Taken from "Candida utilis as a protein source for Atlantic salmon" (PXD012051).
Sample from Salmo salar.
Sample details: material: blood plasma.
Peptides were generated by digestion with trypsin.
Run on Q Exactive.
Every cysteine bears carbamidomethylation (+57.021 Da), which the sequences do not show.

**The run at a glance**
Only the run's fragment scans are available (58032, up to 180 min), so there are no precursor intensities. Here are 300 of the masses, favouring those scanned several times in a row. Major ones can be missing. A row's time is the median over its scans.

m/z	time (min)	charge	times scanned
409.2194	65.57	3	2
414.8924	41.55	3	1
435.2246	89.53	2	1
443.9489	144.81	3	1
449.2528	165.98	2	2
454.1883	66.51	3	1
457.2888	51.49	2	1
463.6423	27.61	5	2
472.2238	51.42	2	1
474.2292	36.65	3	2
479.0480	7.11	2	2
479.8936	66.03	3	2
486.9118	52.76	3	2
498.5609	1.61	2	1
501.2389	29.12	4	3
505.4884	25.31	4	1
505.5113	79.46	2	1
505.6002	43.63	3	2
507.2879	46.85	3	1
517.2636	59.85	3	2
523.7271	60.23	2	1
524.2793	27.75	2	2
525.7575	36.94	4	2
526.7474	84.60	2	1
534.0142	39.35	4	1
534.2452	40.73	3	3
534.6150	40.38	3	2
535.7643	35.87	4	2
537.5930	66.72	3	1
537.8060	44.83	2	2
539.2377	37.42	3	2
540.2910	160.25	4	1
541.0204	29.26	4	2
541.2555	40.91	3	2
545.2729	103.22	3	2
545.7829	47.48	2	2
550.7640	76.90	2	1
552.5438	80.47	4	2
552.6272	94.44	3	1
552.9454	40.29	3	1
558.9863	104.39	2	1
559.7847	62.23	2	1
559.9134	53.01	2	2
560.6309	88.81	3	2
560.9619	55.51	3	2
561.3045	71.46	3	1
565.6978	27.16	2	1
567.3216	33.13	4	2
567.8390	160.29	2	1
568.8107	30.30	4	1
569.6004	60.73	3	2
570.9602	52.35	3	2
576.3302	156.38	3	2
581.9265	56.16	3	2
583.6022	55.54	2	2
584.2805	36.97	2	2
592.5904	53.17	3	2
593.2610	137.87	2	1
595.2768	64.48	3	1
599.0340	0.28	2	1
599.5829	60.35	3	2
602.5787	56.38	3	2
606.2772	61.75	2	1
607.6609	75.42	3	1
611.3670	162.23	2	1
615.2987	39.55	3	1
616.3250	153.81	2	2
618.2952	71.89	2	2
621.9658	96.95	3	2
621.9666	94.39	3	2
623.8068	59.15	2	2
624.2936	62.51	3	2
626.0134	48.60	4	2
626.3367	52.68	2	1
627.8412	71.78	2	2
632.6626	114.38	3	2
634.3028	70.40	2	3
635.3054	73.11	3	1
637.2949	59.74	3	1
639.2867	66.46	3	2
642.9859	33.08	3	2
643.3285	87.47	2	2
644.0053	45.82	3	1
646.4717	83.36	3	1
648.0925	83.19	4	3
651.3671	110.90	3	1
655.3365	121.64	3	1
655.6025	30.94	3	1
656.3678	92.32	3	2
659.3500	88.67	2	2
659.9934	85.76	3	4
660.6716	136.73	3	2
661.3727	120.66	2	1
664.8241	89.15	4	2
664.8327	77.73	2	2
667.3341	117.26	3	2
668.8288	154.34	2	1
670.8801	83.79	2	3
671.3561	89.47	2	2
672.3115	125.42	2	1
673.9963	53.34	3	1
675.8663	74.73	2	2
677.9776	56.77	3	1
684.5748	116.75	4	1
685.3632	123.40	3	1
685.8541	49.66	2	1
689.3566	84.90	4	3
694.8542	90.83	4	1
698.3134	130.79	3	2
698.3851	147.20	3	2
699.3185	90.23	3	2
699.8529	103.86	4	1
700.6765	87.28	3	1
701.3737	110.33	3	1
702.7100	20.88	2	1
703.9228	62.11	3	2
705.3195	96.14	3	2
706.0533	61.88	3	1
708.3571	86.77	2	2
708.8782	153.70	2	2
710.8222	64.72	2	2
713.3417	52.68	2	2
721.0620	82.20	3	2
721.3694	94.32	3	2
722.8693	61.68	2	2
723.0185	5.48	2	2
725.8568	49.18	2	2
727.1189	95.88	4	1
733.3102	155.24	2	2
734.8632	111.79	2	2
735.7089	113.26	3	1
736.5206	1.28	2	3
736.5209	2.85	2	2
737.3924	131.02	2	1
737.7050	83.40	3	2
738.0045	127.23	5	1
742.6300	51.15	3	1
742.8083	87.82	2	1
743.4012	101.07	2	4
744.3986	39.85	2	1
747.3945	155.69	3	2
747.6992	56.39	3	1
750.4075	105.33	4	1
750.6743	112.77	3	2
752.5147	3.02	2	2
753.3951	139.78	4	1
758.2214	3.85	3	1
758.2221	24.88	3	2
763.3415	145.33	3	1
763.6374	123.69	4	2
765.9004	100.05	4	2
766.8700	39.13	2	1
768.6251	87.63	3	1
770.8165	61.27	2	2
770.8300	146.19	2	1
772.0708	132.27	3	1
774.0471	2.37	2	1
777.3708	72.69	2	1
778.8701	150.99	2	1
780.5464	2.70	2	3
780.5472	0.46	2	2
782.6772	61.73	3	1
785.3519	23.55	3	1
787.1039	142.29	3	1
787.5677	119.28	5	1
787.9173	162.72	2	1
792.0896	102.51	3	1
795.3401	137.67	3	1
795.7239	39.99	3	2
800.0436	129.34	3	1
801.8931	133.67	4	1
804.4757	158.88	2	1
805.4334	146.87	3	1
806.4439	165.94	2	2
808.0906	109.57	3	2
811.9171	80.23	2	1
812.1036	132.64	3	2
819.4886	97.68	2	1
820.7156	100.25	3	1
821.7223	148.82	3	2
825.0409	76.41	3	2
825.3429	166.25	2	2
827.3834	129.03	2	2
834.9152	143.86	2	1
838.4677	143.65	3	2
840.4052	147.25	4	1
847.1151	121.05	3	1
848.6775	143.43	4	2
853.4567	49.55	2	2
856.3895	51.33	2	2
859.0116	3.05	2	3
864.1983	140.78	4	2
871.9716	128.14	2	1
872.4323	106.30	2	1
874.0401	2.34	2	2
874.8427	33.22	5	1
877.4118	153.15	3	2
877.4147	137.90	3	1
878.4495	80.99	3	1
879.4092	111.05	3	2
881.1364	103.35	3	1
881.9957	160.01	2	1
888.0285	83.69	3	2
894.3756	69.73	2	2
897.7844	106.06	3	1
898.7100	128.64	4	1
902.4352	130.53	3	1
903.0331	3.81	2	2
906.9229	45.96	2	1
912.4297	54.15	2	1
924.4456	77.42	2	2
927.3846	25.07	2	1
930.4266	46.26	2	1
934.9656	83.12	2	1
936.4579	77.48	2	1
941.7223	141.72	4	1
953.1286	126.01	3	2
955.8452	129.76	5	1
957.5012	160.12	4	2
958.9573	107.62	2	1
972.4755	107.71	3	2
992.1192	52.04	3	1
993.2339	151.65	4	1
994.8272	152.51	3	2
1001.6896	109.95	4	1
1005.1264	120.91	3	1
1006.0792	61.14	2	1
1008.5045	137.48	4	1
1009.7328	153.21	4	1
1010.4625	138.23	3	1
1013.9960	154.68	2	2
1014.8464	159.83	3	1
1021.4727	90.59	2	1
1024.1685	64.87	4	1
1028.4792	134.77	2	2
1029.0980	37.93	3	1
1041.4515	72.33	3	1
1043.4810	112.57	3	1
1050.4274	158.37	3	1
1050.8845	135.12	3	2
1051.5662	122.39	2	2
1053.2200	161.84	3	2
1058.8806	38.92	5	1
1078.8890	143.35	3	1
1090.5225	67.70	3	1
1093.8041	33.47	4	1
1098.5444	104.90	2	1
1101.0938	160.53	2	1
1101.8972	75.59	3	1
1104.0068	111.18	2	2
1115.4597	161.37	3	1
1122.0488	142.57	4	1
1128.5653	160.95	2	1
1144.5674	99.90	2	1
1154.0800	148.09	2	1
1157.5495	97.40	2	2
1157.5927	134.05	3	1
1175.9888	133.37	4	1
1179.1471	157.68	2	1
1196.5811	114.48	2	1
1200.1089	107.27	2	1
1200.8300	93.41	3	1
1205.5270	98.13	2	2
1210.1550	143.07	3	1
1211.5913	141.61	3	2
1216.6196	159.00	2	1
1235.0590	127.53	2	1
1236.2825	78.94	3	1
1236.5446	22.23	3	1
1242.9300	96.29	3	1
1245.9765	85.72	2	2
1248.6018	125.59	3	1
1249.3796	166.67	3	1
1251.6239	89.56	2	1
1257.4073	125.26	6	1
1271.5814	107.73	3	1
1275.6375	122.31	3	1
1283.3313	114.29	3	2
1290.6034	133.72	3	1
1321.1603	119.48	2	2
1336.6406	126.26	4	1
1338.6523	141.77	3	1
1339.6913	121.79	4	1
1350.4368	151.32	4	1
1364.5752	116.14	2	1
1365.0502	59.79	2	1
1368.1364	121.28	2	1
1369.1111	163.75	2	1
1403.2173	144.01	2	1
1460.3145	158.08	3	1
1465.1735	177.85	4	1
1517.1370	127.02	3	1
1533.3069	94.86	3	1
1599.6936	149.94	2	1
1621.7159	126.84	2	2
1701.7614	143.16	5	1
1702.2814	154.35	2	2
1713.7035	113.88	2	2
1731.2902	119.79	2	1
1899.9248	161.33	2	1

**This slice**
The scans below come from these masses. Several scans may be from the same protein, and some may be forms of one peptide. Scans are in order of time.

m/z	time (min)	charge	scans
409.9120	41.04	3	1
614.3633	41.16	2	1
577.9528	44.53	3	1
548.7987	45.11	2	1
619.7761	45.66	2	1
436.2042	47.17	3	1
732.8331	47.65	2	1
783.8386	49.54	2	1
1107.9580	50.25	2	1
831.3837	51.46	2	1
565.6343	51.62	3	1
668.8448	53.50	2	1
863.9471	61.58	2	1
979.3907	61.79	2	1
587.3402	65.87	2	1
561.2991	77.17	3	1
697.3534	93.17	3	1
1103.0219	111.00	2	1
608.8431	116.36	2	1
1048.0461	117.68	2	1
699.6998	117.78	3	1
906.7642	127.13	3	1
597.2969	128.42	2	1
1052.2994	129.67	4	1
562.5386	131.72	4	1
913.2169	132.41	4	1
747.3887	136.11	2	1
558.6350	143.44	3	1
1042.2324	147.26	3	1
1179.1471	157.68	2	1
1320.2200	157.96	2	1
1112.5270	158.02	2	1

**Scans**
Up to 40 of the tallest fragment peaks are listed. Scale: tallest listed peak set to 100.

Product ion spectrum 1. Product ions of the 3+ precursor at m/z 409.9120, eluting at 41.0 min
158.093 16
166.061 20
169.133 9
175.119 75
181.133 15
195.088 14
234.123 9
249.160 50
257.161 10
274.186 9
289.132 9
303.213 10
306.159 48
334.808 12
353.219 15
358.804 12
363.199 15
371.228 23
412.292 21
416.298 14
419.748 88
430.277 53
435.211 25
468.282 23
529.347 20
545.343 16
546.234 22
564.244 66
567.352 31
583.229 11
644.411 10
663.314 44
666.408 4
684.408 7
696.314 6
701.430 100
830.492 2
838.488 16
Annotation:
- y1-NH3, 158.093
- y1, 175.119
- int. HG, 195.088
- a2, 249.160
- y2, 303.213
- int. ELK-H2O, 353.219
- int. ELK, 371.228
- y3, 416.298
- y7++, 419.748
- y4, 545.343
- y5, 644.411
- y6-NH3, 684.408
- y6, 701.430
- y7, 838.488
Best candidate: YIIHGVELKR (confident)

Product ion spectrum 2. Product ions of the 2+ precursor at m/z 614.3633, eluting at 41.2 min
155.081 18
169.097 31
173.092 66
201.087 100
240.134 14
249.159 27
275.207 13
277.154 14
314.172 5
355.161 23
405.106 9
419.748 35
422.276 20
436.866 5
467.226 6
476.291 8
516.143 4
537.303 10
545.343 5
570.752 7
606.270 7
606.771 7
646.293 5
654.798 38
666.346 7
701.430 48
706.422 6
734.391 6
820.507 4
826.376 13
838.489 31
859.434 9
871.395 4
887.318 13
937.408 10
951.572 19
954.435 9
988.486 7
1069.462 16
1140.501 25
Same neutral mass as scan 1, in a different charge state and at about the same time. The peaks in common include that scan's y4, y6, y7 and y7++.
Annotation:
- a2, 249.159
- b2, 277.154
- y7++, 419.748
- y8++, 476.291
- y4, 545.343
- y6, 701.430
- y7, 838.489
- y8, 951.572
Best candidate: YIIHGVELKR (fairly confident)

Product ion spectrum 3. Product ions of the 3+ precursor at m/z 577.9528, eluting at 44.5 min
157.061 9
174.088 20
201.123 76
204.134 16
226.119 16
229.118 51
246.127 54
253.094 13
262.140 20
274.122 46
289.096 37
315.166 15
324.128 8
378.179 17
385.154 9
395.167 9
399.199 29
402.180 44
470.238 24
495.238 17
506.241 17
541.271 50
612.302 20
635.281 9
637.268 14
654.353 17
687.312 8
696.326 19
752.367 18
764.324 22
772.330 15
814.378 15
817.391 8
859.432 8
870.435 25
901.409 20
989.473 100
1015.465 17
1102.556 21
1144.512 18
Annotation:
- a2, 201.123
- b2, 229.118
- int. GAC, 289.096
- y3, 378.179
- int. ICQ, 402.180
- y9++, 495.238
- y5, 506.241
- int. PKEEGA, 612.302
- y6, 635.281
- y12-NH3++, 687.312
- y13++, 752.367
- y7, 764.324
- y9, 989.473
- y10, 1102.556
Best candidate: VEICQLPKEEGACAK (confident)

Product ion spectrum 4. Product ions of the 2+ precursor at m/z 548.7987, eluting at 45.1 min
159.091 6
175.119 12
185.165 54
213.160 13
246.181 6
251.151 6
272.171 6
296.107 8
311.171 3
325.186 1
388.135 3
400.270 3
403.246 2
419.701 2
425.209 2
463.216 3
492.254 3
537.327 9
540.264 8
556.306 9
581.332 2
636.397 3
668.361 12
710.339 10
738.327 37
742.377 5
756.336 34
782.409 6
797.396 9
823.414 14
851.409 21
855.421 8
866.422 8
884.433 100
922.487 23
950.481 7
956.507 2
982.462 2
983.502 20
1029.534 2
Annotation:
- a2, 185.165
- b2, 213.160
- y2, 246.181
- y9++, 492.254
- y5, 581.332
- y6, 668.361
- b7, 738.327
- y7, 797.396
- a8, 823.414
- b8, 851.409
- y8-H2O, 866.422
- y8, 884.433
- a9, 922.487
- b9, 950.481
- y9, 983.502
Best candidate: LVSESAELVK plus a sodium ion in place of a proton (+21.982 Da), site not determined (fairly confident)

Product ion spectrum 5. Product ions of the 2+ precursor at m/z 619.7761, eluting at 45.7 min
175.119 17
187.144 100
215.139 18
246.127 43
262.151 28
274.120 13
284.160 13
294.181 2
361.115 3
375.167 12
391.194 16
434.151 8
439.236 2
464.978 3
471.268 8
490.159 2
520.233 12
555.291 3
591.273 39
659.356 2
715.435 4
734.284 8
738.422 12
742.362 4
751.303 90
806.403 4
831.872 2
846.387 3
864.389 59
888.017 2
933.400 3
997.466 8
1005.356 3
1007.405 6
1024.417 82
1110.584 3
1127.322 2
Annotation:
- y1, 175.119
- a2, 187.144
- b2, 215.139
- int. LC-CO, 246.127
- y2, 262.151
- int. LC, 274.120
- int. CAE, 361.115
- b3, 375.167
- y3, 391.194
- int. CLC, 434.151
- int. CAEE, 490.159
- y4, 520.233
- y5, 591.273
- y6, 751.303
- y7, 864.389
- y8, 1024.417
Best candidate: TLCLCAEESR (confident)

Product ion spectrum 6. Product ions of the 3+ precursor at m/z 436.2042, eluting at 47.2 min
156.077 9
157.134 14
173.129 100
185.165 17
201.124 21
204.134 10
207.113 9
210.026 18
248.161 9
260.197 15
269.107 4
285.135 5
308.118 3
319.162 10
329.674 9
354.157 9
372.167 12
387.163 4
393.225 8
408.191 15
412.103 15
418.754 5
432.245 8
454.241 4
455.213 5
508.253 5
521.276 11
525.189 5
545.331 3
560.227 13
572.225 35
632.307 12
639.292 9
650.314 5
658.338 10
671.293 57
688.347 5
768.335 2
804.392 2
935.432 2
Annotation:
- a2, 207.113
- y2, 248.161
- b3-H2O, 354.157
- b3, 372.167
- y3, 408.191
- y4, 521.276
- b5, 560.227
- y5-H2O, 632.307
- y5, 650.314
- y7, 804.392
- y8, 935.432
Best candidate: SFHMGPELCTK (confident)

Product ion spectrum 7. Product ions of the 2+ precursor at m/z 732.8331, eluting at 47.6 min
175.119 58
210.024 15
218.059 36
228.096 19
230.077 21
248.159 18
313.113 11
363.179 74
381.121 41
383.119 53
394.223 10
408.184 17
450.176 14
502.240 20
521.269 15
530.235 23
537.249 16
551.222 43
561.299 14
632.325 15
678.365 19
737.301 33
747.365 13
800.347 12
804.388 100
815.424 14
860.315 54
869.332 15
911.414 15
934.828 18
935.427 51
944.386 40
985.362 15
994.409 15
Against scan 6, the neutral mass is about 158.06 Da heavier. Shared peaks include scan 6's y2, y3, y4, y7 and y8. Shifted by that mass: that scan's b3 to 530.235 (b5 here).
Annotation:
- b3-H2O, 228.096
- y2, 248.159
- y3, 408.184
- a5, 502.240
- y4, 521.269
- b5, 530.235
- y6, 747.365
- y7, 804.388
- y8, 935.427
- b9, 944.386
Best candidate: ASSFHMGPELCTK (confident)

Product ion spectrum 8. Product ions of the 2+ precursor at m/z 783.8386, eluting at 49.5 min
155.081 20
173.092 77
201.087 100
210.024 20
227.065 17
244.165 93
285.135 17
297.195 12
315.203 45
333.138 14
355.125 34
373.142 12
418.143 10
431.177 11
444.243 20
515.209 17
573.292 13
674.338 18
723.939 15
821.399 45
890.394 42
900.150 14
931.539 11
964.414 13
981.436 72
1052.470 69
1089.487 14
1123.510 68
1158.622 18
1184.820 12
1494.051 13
Annotation:
- a2, 173.092
- b2, 201.087
- y2, 244.165
- y3, 315.203
- int. TEEA, 431.177
- y4, 444.243
- b5, 515.209
- y5, 573.292
- y6, 674.338
- y7, 821.399
- y8-NH3, 964.414
- y8, 981.436
- y9, 1052.470
- y10, 1123.510
Best candidate: AEDQAACFTEEAPK (confident)

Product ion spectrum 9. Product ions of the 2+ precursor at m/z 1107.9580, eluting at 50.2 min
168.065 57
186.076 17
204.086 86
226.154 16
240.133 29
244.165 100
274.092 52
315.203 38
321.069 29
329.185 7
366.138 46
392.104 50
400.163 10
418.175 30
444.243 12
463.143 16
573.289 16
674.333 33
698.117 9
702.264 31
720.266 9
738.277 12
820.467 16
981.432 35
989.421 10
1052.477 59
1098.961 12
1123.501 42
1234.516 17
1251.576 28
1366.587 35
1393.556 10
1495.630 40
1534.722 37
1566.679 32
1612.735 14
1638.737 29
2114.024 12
Relative to scan 8, this peptide measures about 648.24 Da heavier. Recurring here: that scan's y2, y3, y4, y5, y6, y8, y9 and y10.
Annotation:
- y2-H2O, 226.154
- b2-H2O, 240.133
- y2, 244.165
- y3, 315.203
- int. CC, 321.069
- int. CCA, 392.104
- b3-H2O, 400.163
- b3, 418.175
- y4, 444.243
- int. CCAA, 463.143
- y5, 573.289
- y6, 674.333
- b6-H2O, 702.264
- y8, 981.432
- y9, 1052.477
- parent-H2O++, 1098.961
- y10, 1123.501
- y11-NH3, 1234.516
- y11, 1251.576
- y12, 1366.587
- y13, 1495.630
- y14, 1566.679
Best candidate: EKCCAAEDQAACFTEEAPK (confident)

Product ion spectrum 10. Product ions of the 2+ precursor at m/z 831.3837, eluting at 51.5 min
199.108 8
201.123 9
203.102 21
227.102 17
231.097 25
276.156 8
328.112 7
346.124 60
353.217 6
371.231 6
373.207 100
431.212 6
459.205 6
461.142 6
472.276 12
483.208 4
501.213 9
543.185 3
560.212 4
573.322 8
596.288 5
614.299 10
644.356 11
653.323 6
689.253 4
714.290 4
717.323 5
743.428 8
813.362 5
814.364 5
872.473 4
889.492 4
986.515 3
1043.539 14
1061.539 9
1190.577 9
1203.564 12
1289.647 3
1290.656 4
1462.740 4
Annotation:
- int. PE-CO, 199.108
- int. TV, 201.123
- a2, 203.102
- int. PE, 227.102
- b2, 231.097
- y2, 276.156
- b3-H2O, 328.112
- b3, 346.124
- int. VATV, 371.231
- y3, 373.207
- a4, 431.212
- b4, 459.205
- int. CGNE, 461.142
- y4, 472.276
- y5, 573.322
- y6, 644.356
- y7, 743.428
- y8, 872.473
- y9, 986.515
- y10, 1043.539
- y11, 1203.564
Best candidate: TEDLCGNEVATVPEK (fairly confident)

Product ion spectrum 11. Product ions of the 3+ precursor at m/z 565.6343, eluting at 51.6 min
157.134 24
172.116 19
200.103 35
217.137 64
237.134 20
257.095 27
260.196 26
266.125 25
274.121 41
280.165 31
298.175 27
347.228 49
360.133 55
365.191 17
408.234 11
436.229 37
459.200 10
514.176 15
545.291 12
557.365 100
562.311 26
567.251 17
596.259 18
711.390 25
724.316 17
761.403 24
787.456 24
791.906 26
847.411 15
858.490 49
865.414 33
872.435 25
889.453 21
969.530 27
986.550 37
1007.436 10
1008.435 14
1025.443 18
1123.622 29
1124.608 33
Annotation:
- y2, 260.196
- b2, 274.121
- int. PLS-H2O, 280.165
- int. PLS, 298.175
- y3, 347.228
- int. CAQ, 360.133
- int. QVH, 365.191
- int. AQVH, 436.229
- int. CAQV, 459.200
- y5, 557.365
- y10++, 562.311
- y13++, 711.390
- y7, 787.456
- y8, 858.490
- y9-NH3, 969.530
- y9, 986.550
Best candidate: LCAQVHQATEPLSLK (confident)

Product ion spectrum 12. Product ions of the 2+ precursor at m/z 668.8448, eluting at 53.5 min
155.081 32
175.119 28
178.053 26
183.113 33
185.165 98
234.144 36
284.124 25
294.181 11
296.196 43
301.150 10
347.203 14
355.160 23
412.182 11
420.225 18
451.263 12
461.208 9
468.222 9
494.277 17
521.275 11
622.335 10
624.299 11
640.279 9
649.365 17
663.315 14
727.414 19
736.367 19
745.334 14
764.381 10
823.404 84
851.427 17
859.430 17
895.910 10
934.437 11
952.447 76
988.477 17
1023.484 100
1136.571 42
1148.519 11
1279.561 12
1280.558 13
Annotation:
- y1, 175.119
- b2-H2O, 183.113
- b3-H2O, 296.196
- y3, 347.203
- y4, 494.277
- y5, 622.335
- y6, 736.367
- y7, 823.404
- y8-H2O, 934.437
- y8, 952.447
- y9, 1023.484
- y10, 1136.571
Best candidate: VTLAESNQFTAR (confident)

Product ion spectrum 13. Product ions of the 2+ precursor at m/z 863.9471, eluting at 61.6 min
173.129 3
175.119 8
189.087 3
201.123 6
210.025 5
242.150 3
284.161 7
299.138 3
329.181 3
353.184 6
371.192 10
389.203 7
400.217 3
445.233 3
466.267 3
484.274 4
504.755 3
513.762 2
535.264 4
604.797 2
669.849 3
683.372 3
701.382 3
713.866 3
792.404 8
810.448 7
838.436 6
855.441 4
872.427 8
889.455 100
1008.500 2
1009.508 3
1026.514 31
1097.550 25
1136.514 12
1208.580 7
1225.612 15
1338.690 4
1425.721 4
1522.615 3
Annotation:
- int. SL-CO, 173.129
- y1, 175.119
- b2, 189.087
- int. SL, 201.123
- int. LQ, 242.150
- b3-H2O, 284.161
- int. SLQ, 329.181
- b4-H2O, 371.192
- b4, 389.203
- int. SLQA, 400.217
- y8++, 445.233
- b5-H2O, 484.274
- y9-H2O++, 504.755
- y9++, 513.762
- y4, 535.264
- y11-NH3++, 604.797
- y12++, 669.849
- b7-H2O, 683.372
- b7, 701.382
- y7, 792.404
- a8, 810.448
- b8, 838.436
- parent-NH3++, 855.441
- y8-NH3, 872.427
- y8, 889.455
- y9-H2O, 1008.500
- y9, 1026.514
- y10, 1097.550
- y11-NH3, 1208.580
- y11, 1225.612
- y12, 1338.690
- y13, 1425.721
Best candidate: TSLSLQAHPGSLCSLR (confident)

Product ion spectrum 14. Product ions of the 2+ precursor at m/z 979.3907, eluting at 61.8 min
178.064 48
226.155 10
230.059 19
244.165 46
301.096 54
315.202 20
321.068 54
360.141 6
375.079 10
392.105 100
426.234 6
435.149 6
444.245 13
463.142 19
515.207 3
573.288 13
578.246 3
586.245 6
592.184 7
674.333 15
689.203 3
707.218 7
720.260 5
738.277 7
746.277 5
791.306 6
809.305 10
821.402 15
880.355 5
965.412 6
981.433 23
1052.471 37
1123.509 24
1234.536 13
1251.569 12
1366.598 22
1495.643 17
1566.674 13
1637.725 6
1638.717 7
Compared with scan 9, this peptide measures about 257.13 Da lighter. The peaks in common include scan 9's y6, y8, y9, y10, y11, y12, y13 and y14.
Annotation:
- y2-H2O, 226.155
- y2, 244.165
- y3, 315.202
- b2, 321.068
- int. TEE, 360.141
- b3, 392.105
- y4-H2O, 426.234
- a4, 435.149
- y4, 444.245
- b4, 463.142
- y5, 573.288
- b5, 592.184
- y6, 674.333
- b6-H2O, 689.203
- b6, 707.218
- y7, 821.402
- y8, 981.433
- y9, 1052.471
- y10, 1123.509
- y11-NH3, 1234.536
- y11, 1251.569
- y12, 1366.598
- y13, 1495.643
- y14, 1566.674
- y15, 1637.725
- y15 isotope, 1638.717
Best candidate: CCAAEDQAACFTEEAPK (confident)

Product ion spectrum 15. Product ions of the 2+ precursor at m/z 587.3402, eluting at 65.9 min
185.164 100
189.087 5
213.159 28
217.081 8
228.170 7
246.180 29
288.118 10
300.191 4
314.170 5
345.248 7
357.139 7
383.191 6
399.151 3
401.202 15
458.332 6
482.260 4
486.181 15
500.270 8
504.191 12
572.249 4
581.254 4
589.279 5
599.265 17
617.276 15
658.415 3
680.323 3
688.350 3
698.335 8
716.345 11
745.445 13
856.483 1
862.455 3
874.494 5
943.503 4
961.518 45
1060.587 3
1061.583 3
Compared with scan 4, this peptide measures about 77.08 Da heavier. The peaks in common include scan 4's b2. Shifted by that mass: that scan's y5 to 658.415 (y6 here), y6 to 745.445 (y7 here), y7 to 874.494 (y8 here), y8 to 961.518 (y9 here), y9 to 1060.587 (y10 here).
Annotation:
- a2, 185.164
- int. SE-CO, 189.087
- b2, 213.159
- int. SE, 217.081
- y2-H2O, 228.170
- y2, 246.180
- int. ESA, 288.118
- b3, 300.191
- int. AEL, 314.170
- y3, 345.248
- int. SAEL, 401.202
- y4, 458.332
- y6, 658.415
- a7, 688.350
- b7-H2O, 698.335
- b7, 716.345
- y7, 745.445
- y8-H2O, 856.483
- y8, 874.494
- y9-H2O, 943.503
- y9, 961.518
- y10, 1060.587
- y10 isotope, 1061.583
Best candidate: LVSESAELVKV (confident)

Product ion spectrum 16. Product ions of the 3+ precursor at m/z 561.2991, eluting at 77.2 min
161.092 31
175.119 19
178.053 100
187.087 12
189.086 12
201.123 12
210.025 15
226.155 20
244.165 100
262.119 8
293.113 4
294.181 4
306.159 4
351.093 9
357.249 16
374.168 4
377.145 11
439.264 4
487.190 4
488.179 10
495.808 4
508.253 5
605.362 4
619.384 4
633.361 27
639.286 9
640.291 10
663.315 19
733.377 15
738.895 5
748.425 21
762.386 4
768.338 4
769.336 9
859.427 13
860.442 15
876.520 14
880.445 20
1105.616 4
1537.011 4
Annotation:
- a2, 161.092
- b2, 189.086
- y2-H2O, 226.155
- y2, 244.165
- y3, 357.249
- int. NFD, 377.145
- y5, 619.384
- b11++, 663.315
- y12-NH3++, 738.895
- y6, 748.425
- y7, 876.520
Best candidate: TSQNFDIKEYVLPK (fairly confident)

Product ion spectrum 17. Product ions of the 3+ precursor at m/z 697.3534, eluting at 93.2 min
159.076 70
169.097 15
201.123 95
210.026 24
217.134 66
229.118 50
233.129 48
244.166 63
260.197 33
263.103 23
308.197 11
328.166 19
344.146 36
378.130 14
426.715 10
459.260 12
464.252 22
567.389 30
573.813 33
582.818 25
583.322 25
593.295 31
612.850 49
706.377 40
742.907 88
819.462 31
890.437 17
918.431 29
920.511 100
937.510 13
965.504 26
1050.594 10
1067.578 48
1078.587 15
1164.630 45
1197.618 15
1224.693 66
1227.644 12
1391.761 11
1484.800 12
Annotation:
- a2, 201.123
- b2, 229.118
- y2, 260.197
- int. PPI, 308.197
- b3, 344.146
- int. DFD, 378.130
- y5, 567.389
- y10++, 612.850
- y12++, 742.907
- y10, 1224.693
- y12, 1484.800
Best candidate: VEDFDPYPCRPFPPIIK (fairly confident)
Apparently also in the isolation window: SAAPFTLIEGYPK (2+), giving b2 159.076, y2 244.166, y4 464.252, y5 593.295, y6 706.377, y7 819.462, y8 920.511, y9 1067.578, y10 1164.630

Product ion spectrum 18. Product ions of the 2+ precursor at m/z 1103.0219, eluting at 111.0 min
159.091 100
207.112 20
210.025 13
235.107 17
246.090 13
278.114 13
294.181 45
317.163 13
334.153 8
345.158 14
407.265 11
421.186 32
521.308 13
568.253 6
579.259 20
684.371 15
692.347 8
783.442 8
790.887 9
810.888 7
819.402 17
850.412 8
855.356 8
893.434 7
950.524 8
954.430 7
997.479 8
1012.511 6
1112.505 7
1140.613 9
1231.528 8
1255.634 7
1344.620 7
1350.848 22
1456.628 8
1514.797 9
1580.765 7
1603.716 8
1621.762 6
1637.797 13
Annotation:
- imm(W), 159.091
- a2, 207.112
- b2, 235.107
- int. YN, 278.114
- y2, 294.181
- int. FW, 334.153
- y3, 407.265
- b3, 421.186
- y4, 521.308
- b4, 568.253
- y5, 684.371
- y6, 783.442
- y13++, 790.887
- y14-NH3++, 810.888
- y14++, 819.402
- y8, 1012.511
- y9, 1140.613
- y10, 1255.634
- y13, 1580.765
- y14, 1637.797
Best candidate: SFWFGPNNDKNDVYNIFK (confident)

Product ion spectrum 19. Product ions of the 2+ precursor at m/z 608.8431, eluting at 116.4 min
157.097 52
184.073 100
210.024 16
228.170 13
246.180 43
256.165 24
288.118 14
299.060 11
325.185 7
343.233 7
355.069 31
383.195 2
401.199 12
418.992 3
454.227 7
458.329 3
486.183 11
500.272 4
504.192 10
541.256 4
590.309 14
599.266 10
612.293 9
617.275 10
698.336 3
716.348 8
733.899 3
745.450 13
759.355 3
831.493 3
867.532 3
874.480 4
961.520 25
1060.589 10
Relative to scan 15, this peptide measures about 43.01 Da heavier. Recurring here: scan 15's y2, y4, y7, y8, y9 and y10. Shifted by that mass: that scan's b2 to 256.165, b7 to 759.355.
Annotation:
- b1, 157.097
- a2, 228.170
- y2, 246.180
- b2, 256.165
- int. ESA, 288.118
- b3-H2O, 325.185
- b4-H2O, 454.227
- y4, 458.329
- b5-H2O, 541.256
- b6-H2O, 612.293
- y7, 745.450
- b7, 759.355
- y8, 874.480
- y9, 961.520
- y10, 1060.589
Best candidate: (carb)-LVSESAELVKV (fairly confident)

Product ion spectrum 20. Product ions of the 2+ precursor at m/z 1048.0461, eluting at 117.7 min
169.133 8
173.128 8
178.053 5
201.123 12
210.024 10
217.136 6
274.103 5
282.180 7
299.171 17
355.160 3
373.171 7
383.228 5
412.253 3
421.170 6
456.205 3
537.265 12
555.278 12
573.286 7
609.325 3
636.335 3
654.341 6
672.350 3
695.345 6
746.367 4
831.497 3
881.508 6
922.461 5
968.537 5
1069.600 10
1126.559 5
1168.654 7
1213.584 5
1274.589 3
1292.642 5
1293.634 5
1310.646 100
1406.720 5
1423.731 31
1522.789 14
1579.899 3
Annotation:
- int. TV-CO, 173.128
- int. TV, 201.123
- b3, 274.103
- b4-H2O, 355.160
- b4, 373.171
- b6-H2O, 555.278
- b6, 573.286
- b7-H2O, 654.341
- b7, 672.350
- y6, 695.345
- y10, 1126.559
- y11, 1213.584
- y12-H2O, 1292.642
- y12, 1310.646
- y13, 1423.731
- y14, 1522.789
Best candidate: GDTVSLVLPSGFQVTSNAFR (fairly confident)

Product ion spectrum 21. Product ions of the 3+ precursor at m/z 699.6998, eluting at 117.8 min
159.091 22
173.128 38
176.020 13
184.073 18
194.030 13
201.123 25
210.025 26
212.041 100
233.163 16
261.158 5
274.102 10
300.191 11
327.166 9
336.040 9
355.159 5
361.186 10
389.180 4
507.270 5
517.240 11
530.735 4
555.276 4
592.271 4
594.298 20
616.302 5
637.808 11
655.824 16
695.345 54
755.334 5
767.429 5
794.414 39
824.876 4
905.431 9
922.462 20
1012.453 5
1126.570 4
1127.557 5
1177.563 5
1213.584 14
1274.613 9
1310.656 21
Annotation:
- b3, 274.102
- int. VSL, 300.191
- b4-H2O, 355.159
- int. PSGF, 389.180
- y4, 507.270
- int. PSGFQ, 517.240
- b6-H2O, 555.276
- y5, 594.298
- y12++, 655.824
- y6, 695.345
- b8-H2O, 767.429
- y7, 794.414
- y8-NH3, 905.431
- y8, 922.462
- y10, 1126.570
- y11, 1213.584
- y12, 1310.656
Best candidate: GDTVSLVLPSGFQVTSNAFR as its M+2 isotope (fairly confident)

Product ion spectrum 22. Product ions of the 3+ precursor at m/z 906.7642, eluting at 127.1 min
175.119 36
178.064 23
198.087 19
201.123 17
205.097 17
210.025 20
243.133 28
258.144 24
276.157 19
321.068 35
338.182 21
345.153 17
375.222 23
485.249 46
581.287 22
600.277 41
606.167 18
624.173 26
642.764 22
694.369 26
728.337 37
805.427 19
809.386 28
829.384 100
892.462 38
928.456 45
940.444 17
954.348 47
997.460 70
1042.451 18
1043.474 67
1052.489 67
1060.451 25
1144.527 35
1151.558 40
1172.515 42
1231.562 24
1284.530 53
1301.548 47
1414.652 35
Annotation:
- y1, 175.119
- int. SL, 201.123
- y3++, 243.133
- y2, 338.182
- y3, 485.249
- y4, 600.277
- y10-NH3++, 642.764
- y5, 728.337
- y6, 829.384
- y7, 928.456
- y8, 1043.474
- b11-H2O, 1060.451
- y9, 1172.515
- y10-NH3, 1284.530
- y10, 1301.548
- y11, 1414.652
Best candidate: VSLEMEGGSSTILLEEDVTQDFYR (fairly confident)

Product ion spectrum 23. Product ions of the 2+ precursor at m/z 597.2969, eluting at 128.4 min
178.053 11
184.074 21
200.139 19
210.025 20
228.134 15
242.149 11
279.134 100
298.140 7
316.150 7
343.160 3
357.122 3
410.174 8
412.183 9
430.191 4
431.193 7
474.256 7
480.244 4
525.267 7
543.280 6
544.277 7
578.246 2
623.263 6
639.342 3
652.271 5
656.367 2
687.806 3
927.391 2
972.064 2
Annotation:
- a2, 200.139
- b2, 228.134
- int. LQ, 242.149
- y2, 279.134
- int. LDS-H2O, 298.140
- int. LDS, 316.150
- b3, 343.160
- y3, 410.174
- b4-H2O, 412.183
- b4, 430.191
- b5-H2O, 525.267
- b5, 543.280
- b6, 656.367
Best candidate: NLDSLLQMPY (confident)

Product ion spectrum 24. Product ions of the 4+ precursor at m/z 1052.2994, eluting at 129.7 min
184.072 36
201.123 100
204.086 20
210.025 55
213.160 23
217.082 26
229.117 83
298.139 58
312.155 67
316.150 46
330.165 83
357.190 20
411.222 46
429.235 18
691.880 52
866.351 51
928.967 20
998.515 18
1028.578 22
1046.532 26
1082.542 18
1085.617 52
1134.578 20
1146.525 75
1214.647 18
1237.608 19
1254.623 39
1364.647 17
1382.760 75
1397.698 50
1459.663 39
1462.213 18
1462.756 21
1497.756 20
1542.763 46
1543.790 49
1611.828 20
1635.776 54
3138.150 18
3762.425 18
Annotation:
- a2, 201.123
- int. LV, 213.160
- int. DT, 217.082
- b2, 229.117
- int. PAE, 298.139
- b3-H2O, 312.155
- int. DTV, 316.150
- b3, 330.165
- b4-H2O, 411.222
- b4, 429.235
- y13++, 691.880
- y19++, 1046.532
- y10, 1085.617
- y11, 1214.647
- y23++, 1254.623
- y13, 1382.760
- y26++, 1397.698
- y27++, 1462.213
- y28++, 1497.756
- y14, 1542.763
Best candidate: IDTVVQTLLVEAEGTQETVSHN(deam)ALLCPAEGPVEKDISLK as its M+1 isotope (fairly confident)

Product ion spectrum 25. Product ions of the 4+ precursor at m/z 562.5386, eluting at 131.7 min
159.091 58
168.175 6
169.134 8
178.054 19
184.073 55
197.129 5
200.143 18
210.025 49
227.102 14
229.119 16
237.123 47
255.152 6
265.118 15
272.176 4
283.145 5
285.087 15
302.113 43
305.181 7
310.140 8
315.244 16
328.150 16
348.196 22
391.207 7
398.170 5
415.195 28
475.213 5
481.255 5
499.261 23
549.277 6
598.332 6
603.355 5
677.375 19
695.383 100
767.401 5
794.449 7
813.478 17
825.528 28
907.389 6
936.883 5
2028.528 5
Annotation:
- imm(W), 159.091
- int. VP-CO, 169.134
- int. VP, 197.129
- int. PE, 227.102
- int. DL, 229.119
- a2, 237.123
- b2, 265.118
- int. WD, 302.113
- y3, 305.181
- int. PET-H2O, 310.140
- int. PET, 328.150
- y7++, 348.196
- int. PVGH, 391.207
- int. IWD, 415.195
- y5-H2O, 481.255
- y5, 499.261
- int. PVGHTG, 549.277
- y6, 598.332
- y7-H2O, 677.375
- y7, 695.383
- y8, 794.449
- b7-H2O, 907.389
Best candidate: TYFPETWIWDLVPVGHTGK as its M+1 isotope (fairly confident)

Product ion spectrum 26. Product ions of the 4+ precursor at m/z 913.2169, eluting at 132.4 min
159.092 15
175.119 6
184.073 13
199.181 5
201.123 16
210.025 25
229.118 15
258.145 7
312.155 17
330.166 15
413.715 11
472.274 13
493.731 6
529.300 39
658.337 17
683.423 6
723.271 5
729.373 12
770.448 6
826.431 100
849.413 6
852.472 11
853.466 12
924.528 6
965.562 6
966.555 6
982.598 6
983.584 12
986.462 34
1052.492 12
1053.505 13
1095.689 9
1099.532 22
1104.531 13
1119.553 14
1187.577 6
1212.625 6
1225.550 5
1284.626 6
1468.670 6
Annotation:
- a2, 201.123
- b2, 229.118
- y2-H2O, 258.145
- b3-H2O, 312.155
- b3, 330.166
- y8++, 413.715
- y4, 472.274
- y9++, 493.731
- y5, 529.300
- y6, 658.337
- y7, 729.373
- y8, 826.431
- b8-H2O, 852.472
- b8-NH3, 853.466
- b9-H2O, 965.562
- b9-NH3, 966.555
- b9, 983.584
- y9, 986.462
- y10, 1099.532
- y11, 1212.625
Best candidate: IDTVVQTLLVEAEGTQETVSHNALLCPAEGPVEK as its M+2 isotope (tentative) or IDTVVQTLLVEAEGTQETVSHN(deam)ALLCPAEGPVEK as its M+1 isotope (doubtful) or IDTVVQTLLVEAEGTQ(deam)ETVSHNALLCPAEGPVEK as its M+1 isotope (doubtful)
A deamidated peptide is hard to tell from a heavier isotope of the unmodified one.

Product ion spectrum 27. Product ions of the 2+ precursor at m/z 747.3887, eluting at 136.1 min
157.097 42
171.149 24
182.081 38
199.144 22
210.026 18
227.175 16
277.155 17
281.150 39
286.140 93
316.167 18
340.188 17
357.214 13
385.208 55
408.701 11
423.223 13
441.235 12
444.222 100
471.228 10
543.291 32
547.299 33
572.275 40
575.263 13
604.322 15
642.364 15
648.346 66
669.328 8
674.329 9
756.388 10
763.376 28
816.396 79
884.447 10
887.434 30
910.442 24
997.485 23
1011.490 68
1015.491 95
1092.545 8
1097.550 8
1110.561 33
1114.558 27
Annotation:
- y1, 182.081
- y2, 281.150
- int. PFA, 316.167
- int. PEL, 340.188
- int. PELT, 441.235
- int. PFAQ, 444.222
- b4, 471.228
- int. PFAQV, 543.291
- b5, 572.275
- int. PFAQVV, 642.364
- b6, 669.328
- b7, 816.396
- b8, 887.434
- b9-H2O, 997.485
- b9, 1015.491
- b10, 1114.558
Best candidate: MPELTPFAQVVVY (confident)

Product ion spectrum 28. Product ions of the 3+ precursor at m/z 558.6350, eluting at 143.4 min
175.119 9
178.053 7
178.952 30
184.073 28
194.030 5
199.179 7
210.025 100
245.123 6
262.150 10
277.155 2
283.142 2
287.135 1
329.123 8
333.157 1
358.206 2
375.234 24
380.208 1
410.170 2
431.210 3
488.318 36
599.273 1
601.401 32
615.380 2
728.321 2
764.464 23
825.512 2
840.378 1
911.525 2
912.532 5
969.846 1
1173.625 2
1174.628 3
Annotation:
- y1, 175.119
- y2-NH3, 245.123
- y2, 262.150
- int. YL, 277.155
- b3, 287.135
- y3-NH3, 358.206
- y3, 375.234
- int. DFF, 410.170
- int. TTLD, 431.210
- y4, 488.318
- y5, 601.401
- y6, 764.464
- y7, 911.525
- y9, 1173.625
- y9 isotope, 1174.628
Best candidate: GQTTLDFFYLIISR (confident)

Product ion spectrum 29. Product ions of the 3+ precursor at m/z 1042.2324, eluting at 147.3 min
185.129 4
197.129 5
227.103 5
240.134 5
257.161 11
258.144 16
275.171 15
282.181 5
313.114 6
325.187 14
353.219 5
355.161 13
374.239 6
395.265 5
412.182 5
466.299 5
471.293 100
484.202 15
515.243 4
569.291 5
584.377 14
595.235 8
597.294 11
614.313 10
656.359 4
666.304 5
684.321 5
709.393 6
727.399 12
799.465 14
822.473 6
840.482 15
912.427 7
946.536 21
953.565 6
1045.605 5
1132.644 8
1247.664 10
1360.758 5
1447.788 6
Annotation:
- b2, 185.129
- int. PV, 197.129
- int. PE, 227.103
- y2-H2O, 257.161
- y2-NH3, 258.144
- y2, 275.171
- int. PVQ, 325.187
- int. QPE, 355.161
- y3, 374.239
- y4, 471.293
- int. PEQE, 484.202
- b5, 515.243
- y5, 584.377
- b6-NH3, 597.294
- b6, 614.313
- int. PEQELS, 684.321
- b7-H2O, 709.393
- b7, 727.399
- y7, 799.465
- b8-H2O, 822.473
- b8, 840.482
- y8, 946.536
- b9, 953.565
- y9, 1045.605
- y10, 1132.644
- y11, 1247.664
- y12, 1360.758
- y13, 1447.788
Best candidate: AIDQSVLLLQPEQELSLDSVFSQLPVQK (confident)

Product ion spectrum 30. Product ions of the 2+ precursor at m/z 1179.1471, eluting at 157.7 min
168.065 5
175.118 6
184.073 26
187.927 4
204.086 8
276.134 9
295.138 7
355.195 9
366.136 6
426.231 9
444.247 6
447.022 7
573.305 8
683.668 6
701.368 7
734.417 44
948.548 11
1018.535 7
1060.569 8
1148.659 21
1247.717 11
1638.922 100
Annotation:
- y1, 175.118
- int. FQ, 276.134
- b4-H2O, 355.195
- b5-H2O, 426.231
- b5, 444.247
- b6-H2O, 573.305
- b7-H2O, 701.368
- y6, 734.417
- y8, 948.548
- y10, 1148.659
- y11, 1247.717
- y14, 1638.922
Best candidate: TGLTAFQPFFVSLTLPYSVIR (fairly confident)

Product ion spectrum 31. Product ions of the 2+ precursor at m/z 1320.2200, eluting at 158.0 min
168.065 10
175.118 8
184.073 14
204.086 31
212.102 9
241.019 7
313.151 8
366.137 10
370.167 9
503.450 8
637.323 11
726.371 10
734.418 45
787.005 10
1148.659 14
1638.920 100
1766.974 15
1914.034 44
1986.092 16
Relative to scan 30, the neutral mass is about 282.15 Da heavier. Shared peaks include that scan's y1, y6, y10 and y14.
Annotation:
- y1, 175.118
- int. PN, 212.102
- int. PNT, 313.151
- int. PNTG, 370.167
- b7-H2O, 637.323
- b8, 726.371
- y6, 734.418
- y10, 1148.659
- y14, 1638.920
- y15, 1766.974
- y16, 1914.034
Best candidate: APNTGLTAFQPFFVSLTLPYSVIR (fairly confident)

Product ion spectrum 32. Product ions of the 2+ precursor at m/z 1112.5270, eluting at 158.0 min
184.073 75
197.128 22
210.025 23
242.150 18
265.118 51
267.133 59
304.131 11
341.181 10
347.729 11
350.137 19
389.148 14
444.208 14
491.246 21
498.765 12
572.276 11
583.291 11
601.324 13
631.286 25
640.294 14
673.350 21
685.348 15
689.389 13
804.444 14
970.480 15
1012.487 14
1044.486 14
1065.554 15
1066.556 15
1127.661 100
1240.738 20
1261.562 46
Annotation:
- b3, 242.150
- y2, 267.133
- int. TMA, 304.131
- b5, 444.208
- b6, 572.276
- b7, 685.348
- b12-H2O, 1261.562
Best candidate: AAVSDQLDNTYTMALLSYTF (fairly confident)

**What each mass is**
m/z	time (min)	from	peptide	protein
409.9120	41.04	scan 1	YIIHGVELKR	Alpha-2-macroglobulin isoform X1 (A0ABM3FAX4)
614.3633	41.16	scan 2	YIIHGVELKR	Alpha-2-macroglobulin isoform X1 (A0ABM3FAX4)
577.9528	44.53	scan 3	VEICQLPKEEGACAK	Collagen alpha-3(VI) chain isoform X2 (A0ABM3DNF4)
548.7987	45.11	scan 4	LVSESAELVK and a sodium ion in place of a proton (+21.982 Da), position not fixed by the fragments	alb1 (or a close relative)
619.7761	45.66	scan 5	TLCLCAEESR	Alpha-2-macroglobulin isoform X1 (A0ABM3FAX4)
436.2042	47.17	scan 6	SFHMGPELCTK	alb1 (or a close relative)
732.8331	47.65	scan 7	ASSFHMGPELCTK	alb1 (or a close relative)
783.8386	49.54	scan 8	AEDQAACFTEEAPK	alb1 (or a close relative)
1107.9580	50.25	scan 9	EKCCAAEDQAACFTEEAPK	alb1
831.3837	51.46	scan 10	TEDLCGNEVATVPEK	Alpha-2-macroglobulin isoform X1 (A0ABM3FAX4)
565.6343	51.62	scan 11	LCAQVHQATEPLSLK	Alpha-2-macroglobulin isoform X1 (A0ABM3FAX4)
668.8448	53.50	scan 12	VTLAESNQFTAR	Alpha-2-macroglobulin isoform X1 (A0ABM3FAX4)
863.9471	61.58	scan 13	TSLSLQAHPGSLCSLR	Alpha-2-macroglobulin isoform X1 (A0ABM3FAX4)
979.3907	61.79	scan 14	CCAAEDQAACFTEEAPK	alb1 (or a close relative)
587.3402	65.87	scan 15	LVSESAELVKV	alb1 (or a close relative)
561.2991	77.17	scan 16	TSQNFDIKEYVLPK	Alpha-2-macroglobulin isoform X1 (A0ABM3FAX4)
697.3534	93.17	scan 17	VEDFDPYPCRPFPPIIK	Alpha-2-macroglobulin isoform X1 (A0ABM3FAX4)
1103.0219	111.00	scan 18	SFWFGPNNDKNDVYNIFK	Alpha-2-macroglobulin isoform X1 (A0ABM3FAX4)
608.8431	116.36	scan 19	(carb)-LVSESAELVKV	alb1 (or a close relative)
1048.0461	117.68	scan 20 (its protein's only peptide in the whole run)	GDTVSLVLPSGFQVTSNAFR	Complement C1q-like protein 4 (A0A1S3LGM9) (rests on one peptide)
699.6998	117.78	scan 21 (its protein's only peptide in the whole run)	GDTVSLVLPSGFQVTSNAFR as its M+2 isotope	Complement C1q-like protein 4 (A0A1S3LGM9) (rests on one peptide)
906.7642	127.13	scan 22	VSLEMEGGSSTILLEEDVTQDFYR	Alpha-2-macroglobulin isoform X1 (A0ABM3FAX4)
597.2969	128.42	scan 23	NLDSLLQMPY	Alpha-2-macroglobulin isoform X1 (A0ABM3FAX4)
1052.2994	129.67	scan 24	IDTVVQTLLVEAEGTQETVSHN(deam)ALLCPAEGPVEKDISLK as its M+1 isotope	Alpha-2-macroglobulin isoform X1 (A0ABM3FAX4)
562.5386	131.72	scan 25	TYFPETWIWDLVPVGHTGK as its M+1 isotope	Alpha-2-macroglobulin isoform X1 (A0ABM3FAX4)
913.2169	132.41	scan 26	IDTVVQTLLVEAEGTQETVSHNALLCPAEGPVEK as its M+2 isotope (uncertain)	Alpha-2-macroglobulin isoform X1 (A0ABM3FAX4)
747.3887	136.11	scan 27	MPELTPFAQVVVY	Alpha-2-macroglobulin isoform X1 (A0ABM3FAX4)
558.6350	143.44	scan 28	GQTTLDFFYLIISR	Alpha-2-macroglobulin isoform X1 (A0ABM3FAX4)
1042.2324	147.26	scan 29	AIDQSVLLLQPEQELSLDSVFSQLPVQK	Alpha-2-macroglobulin isoform X1 (A0ABM3FAX4)
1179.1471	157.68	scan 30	TGLTAFQPFFVSLTLPYSVIR	Alpha-2-macroglobulin isoform X1 (A0ABM3FAX4)
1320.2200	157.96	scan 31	APNTGLTAFQPFFVSLTLPYSVIR	Alpha-2-macroglobulin isoform X1 (A0ABM3FAX4)
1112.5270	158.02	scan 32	AAVSDQLDNTYTMALLSYTF	Alpha-2-macroglobulin isoform X1 (A0ABM3FAX4)

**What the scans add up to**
- Scans 1, 2, 5, 10, 11, 12, 13, 16, 17, 18, 22, 23, 24, 25, 26, 27, 28, 29, 30, 31 and 32: 20 peptides of Alpha-2-macroglobulin isoform X1 (LOC106612540, A0ABM3FAX4). These scans cover residues 52-90, 219-232, 485-508, 538-550, 590-633, 641-657, 686-703, 773-791, 820-843, 865-876, 884-893, 918-932, 935-973, 1000-1009 and 1167-1186 of its 1496 residues.
- Scans 4, 6, 7, 8, 9, 14, 15 and 19: 7 peptides of Albumin 1 (alb1, P21848). These scans cover residues 527-539 and 579-608 of its 608 residues. 6 of the peptides could also come from a close relative.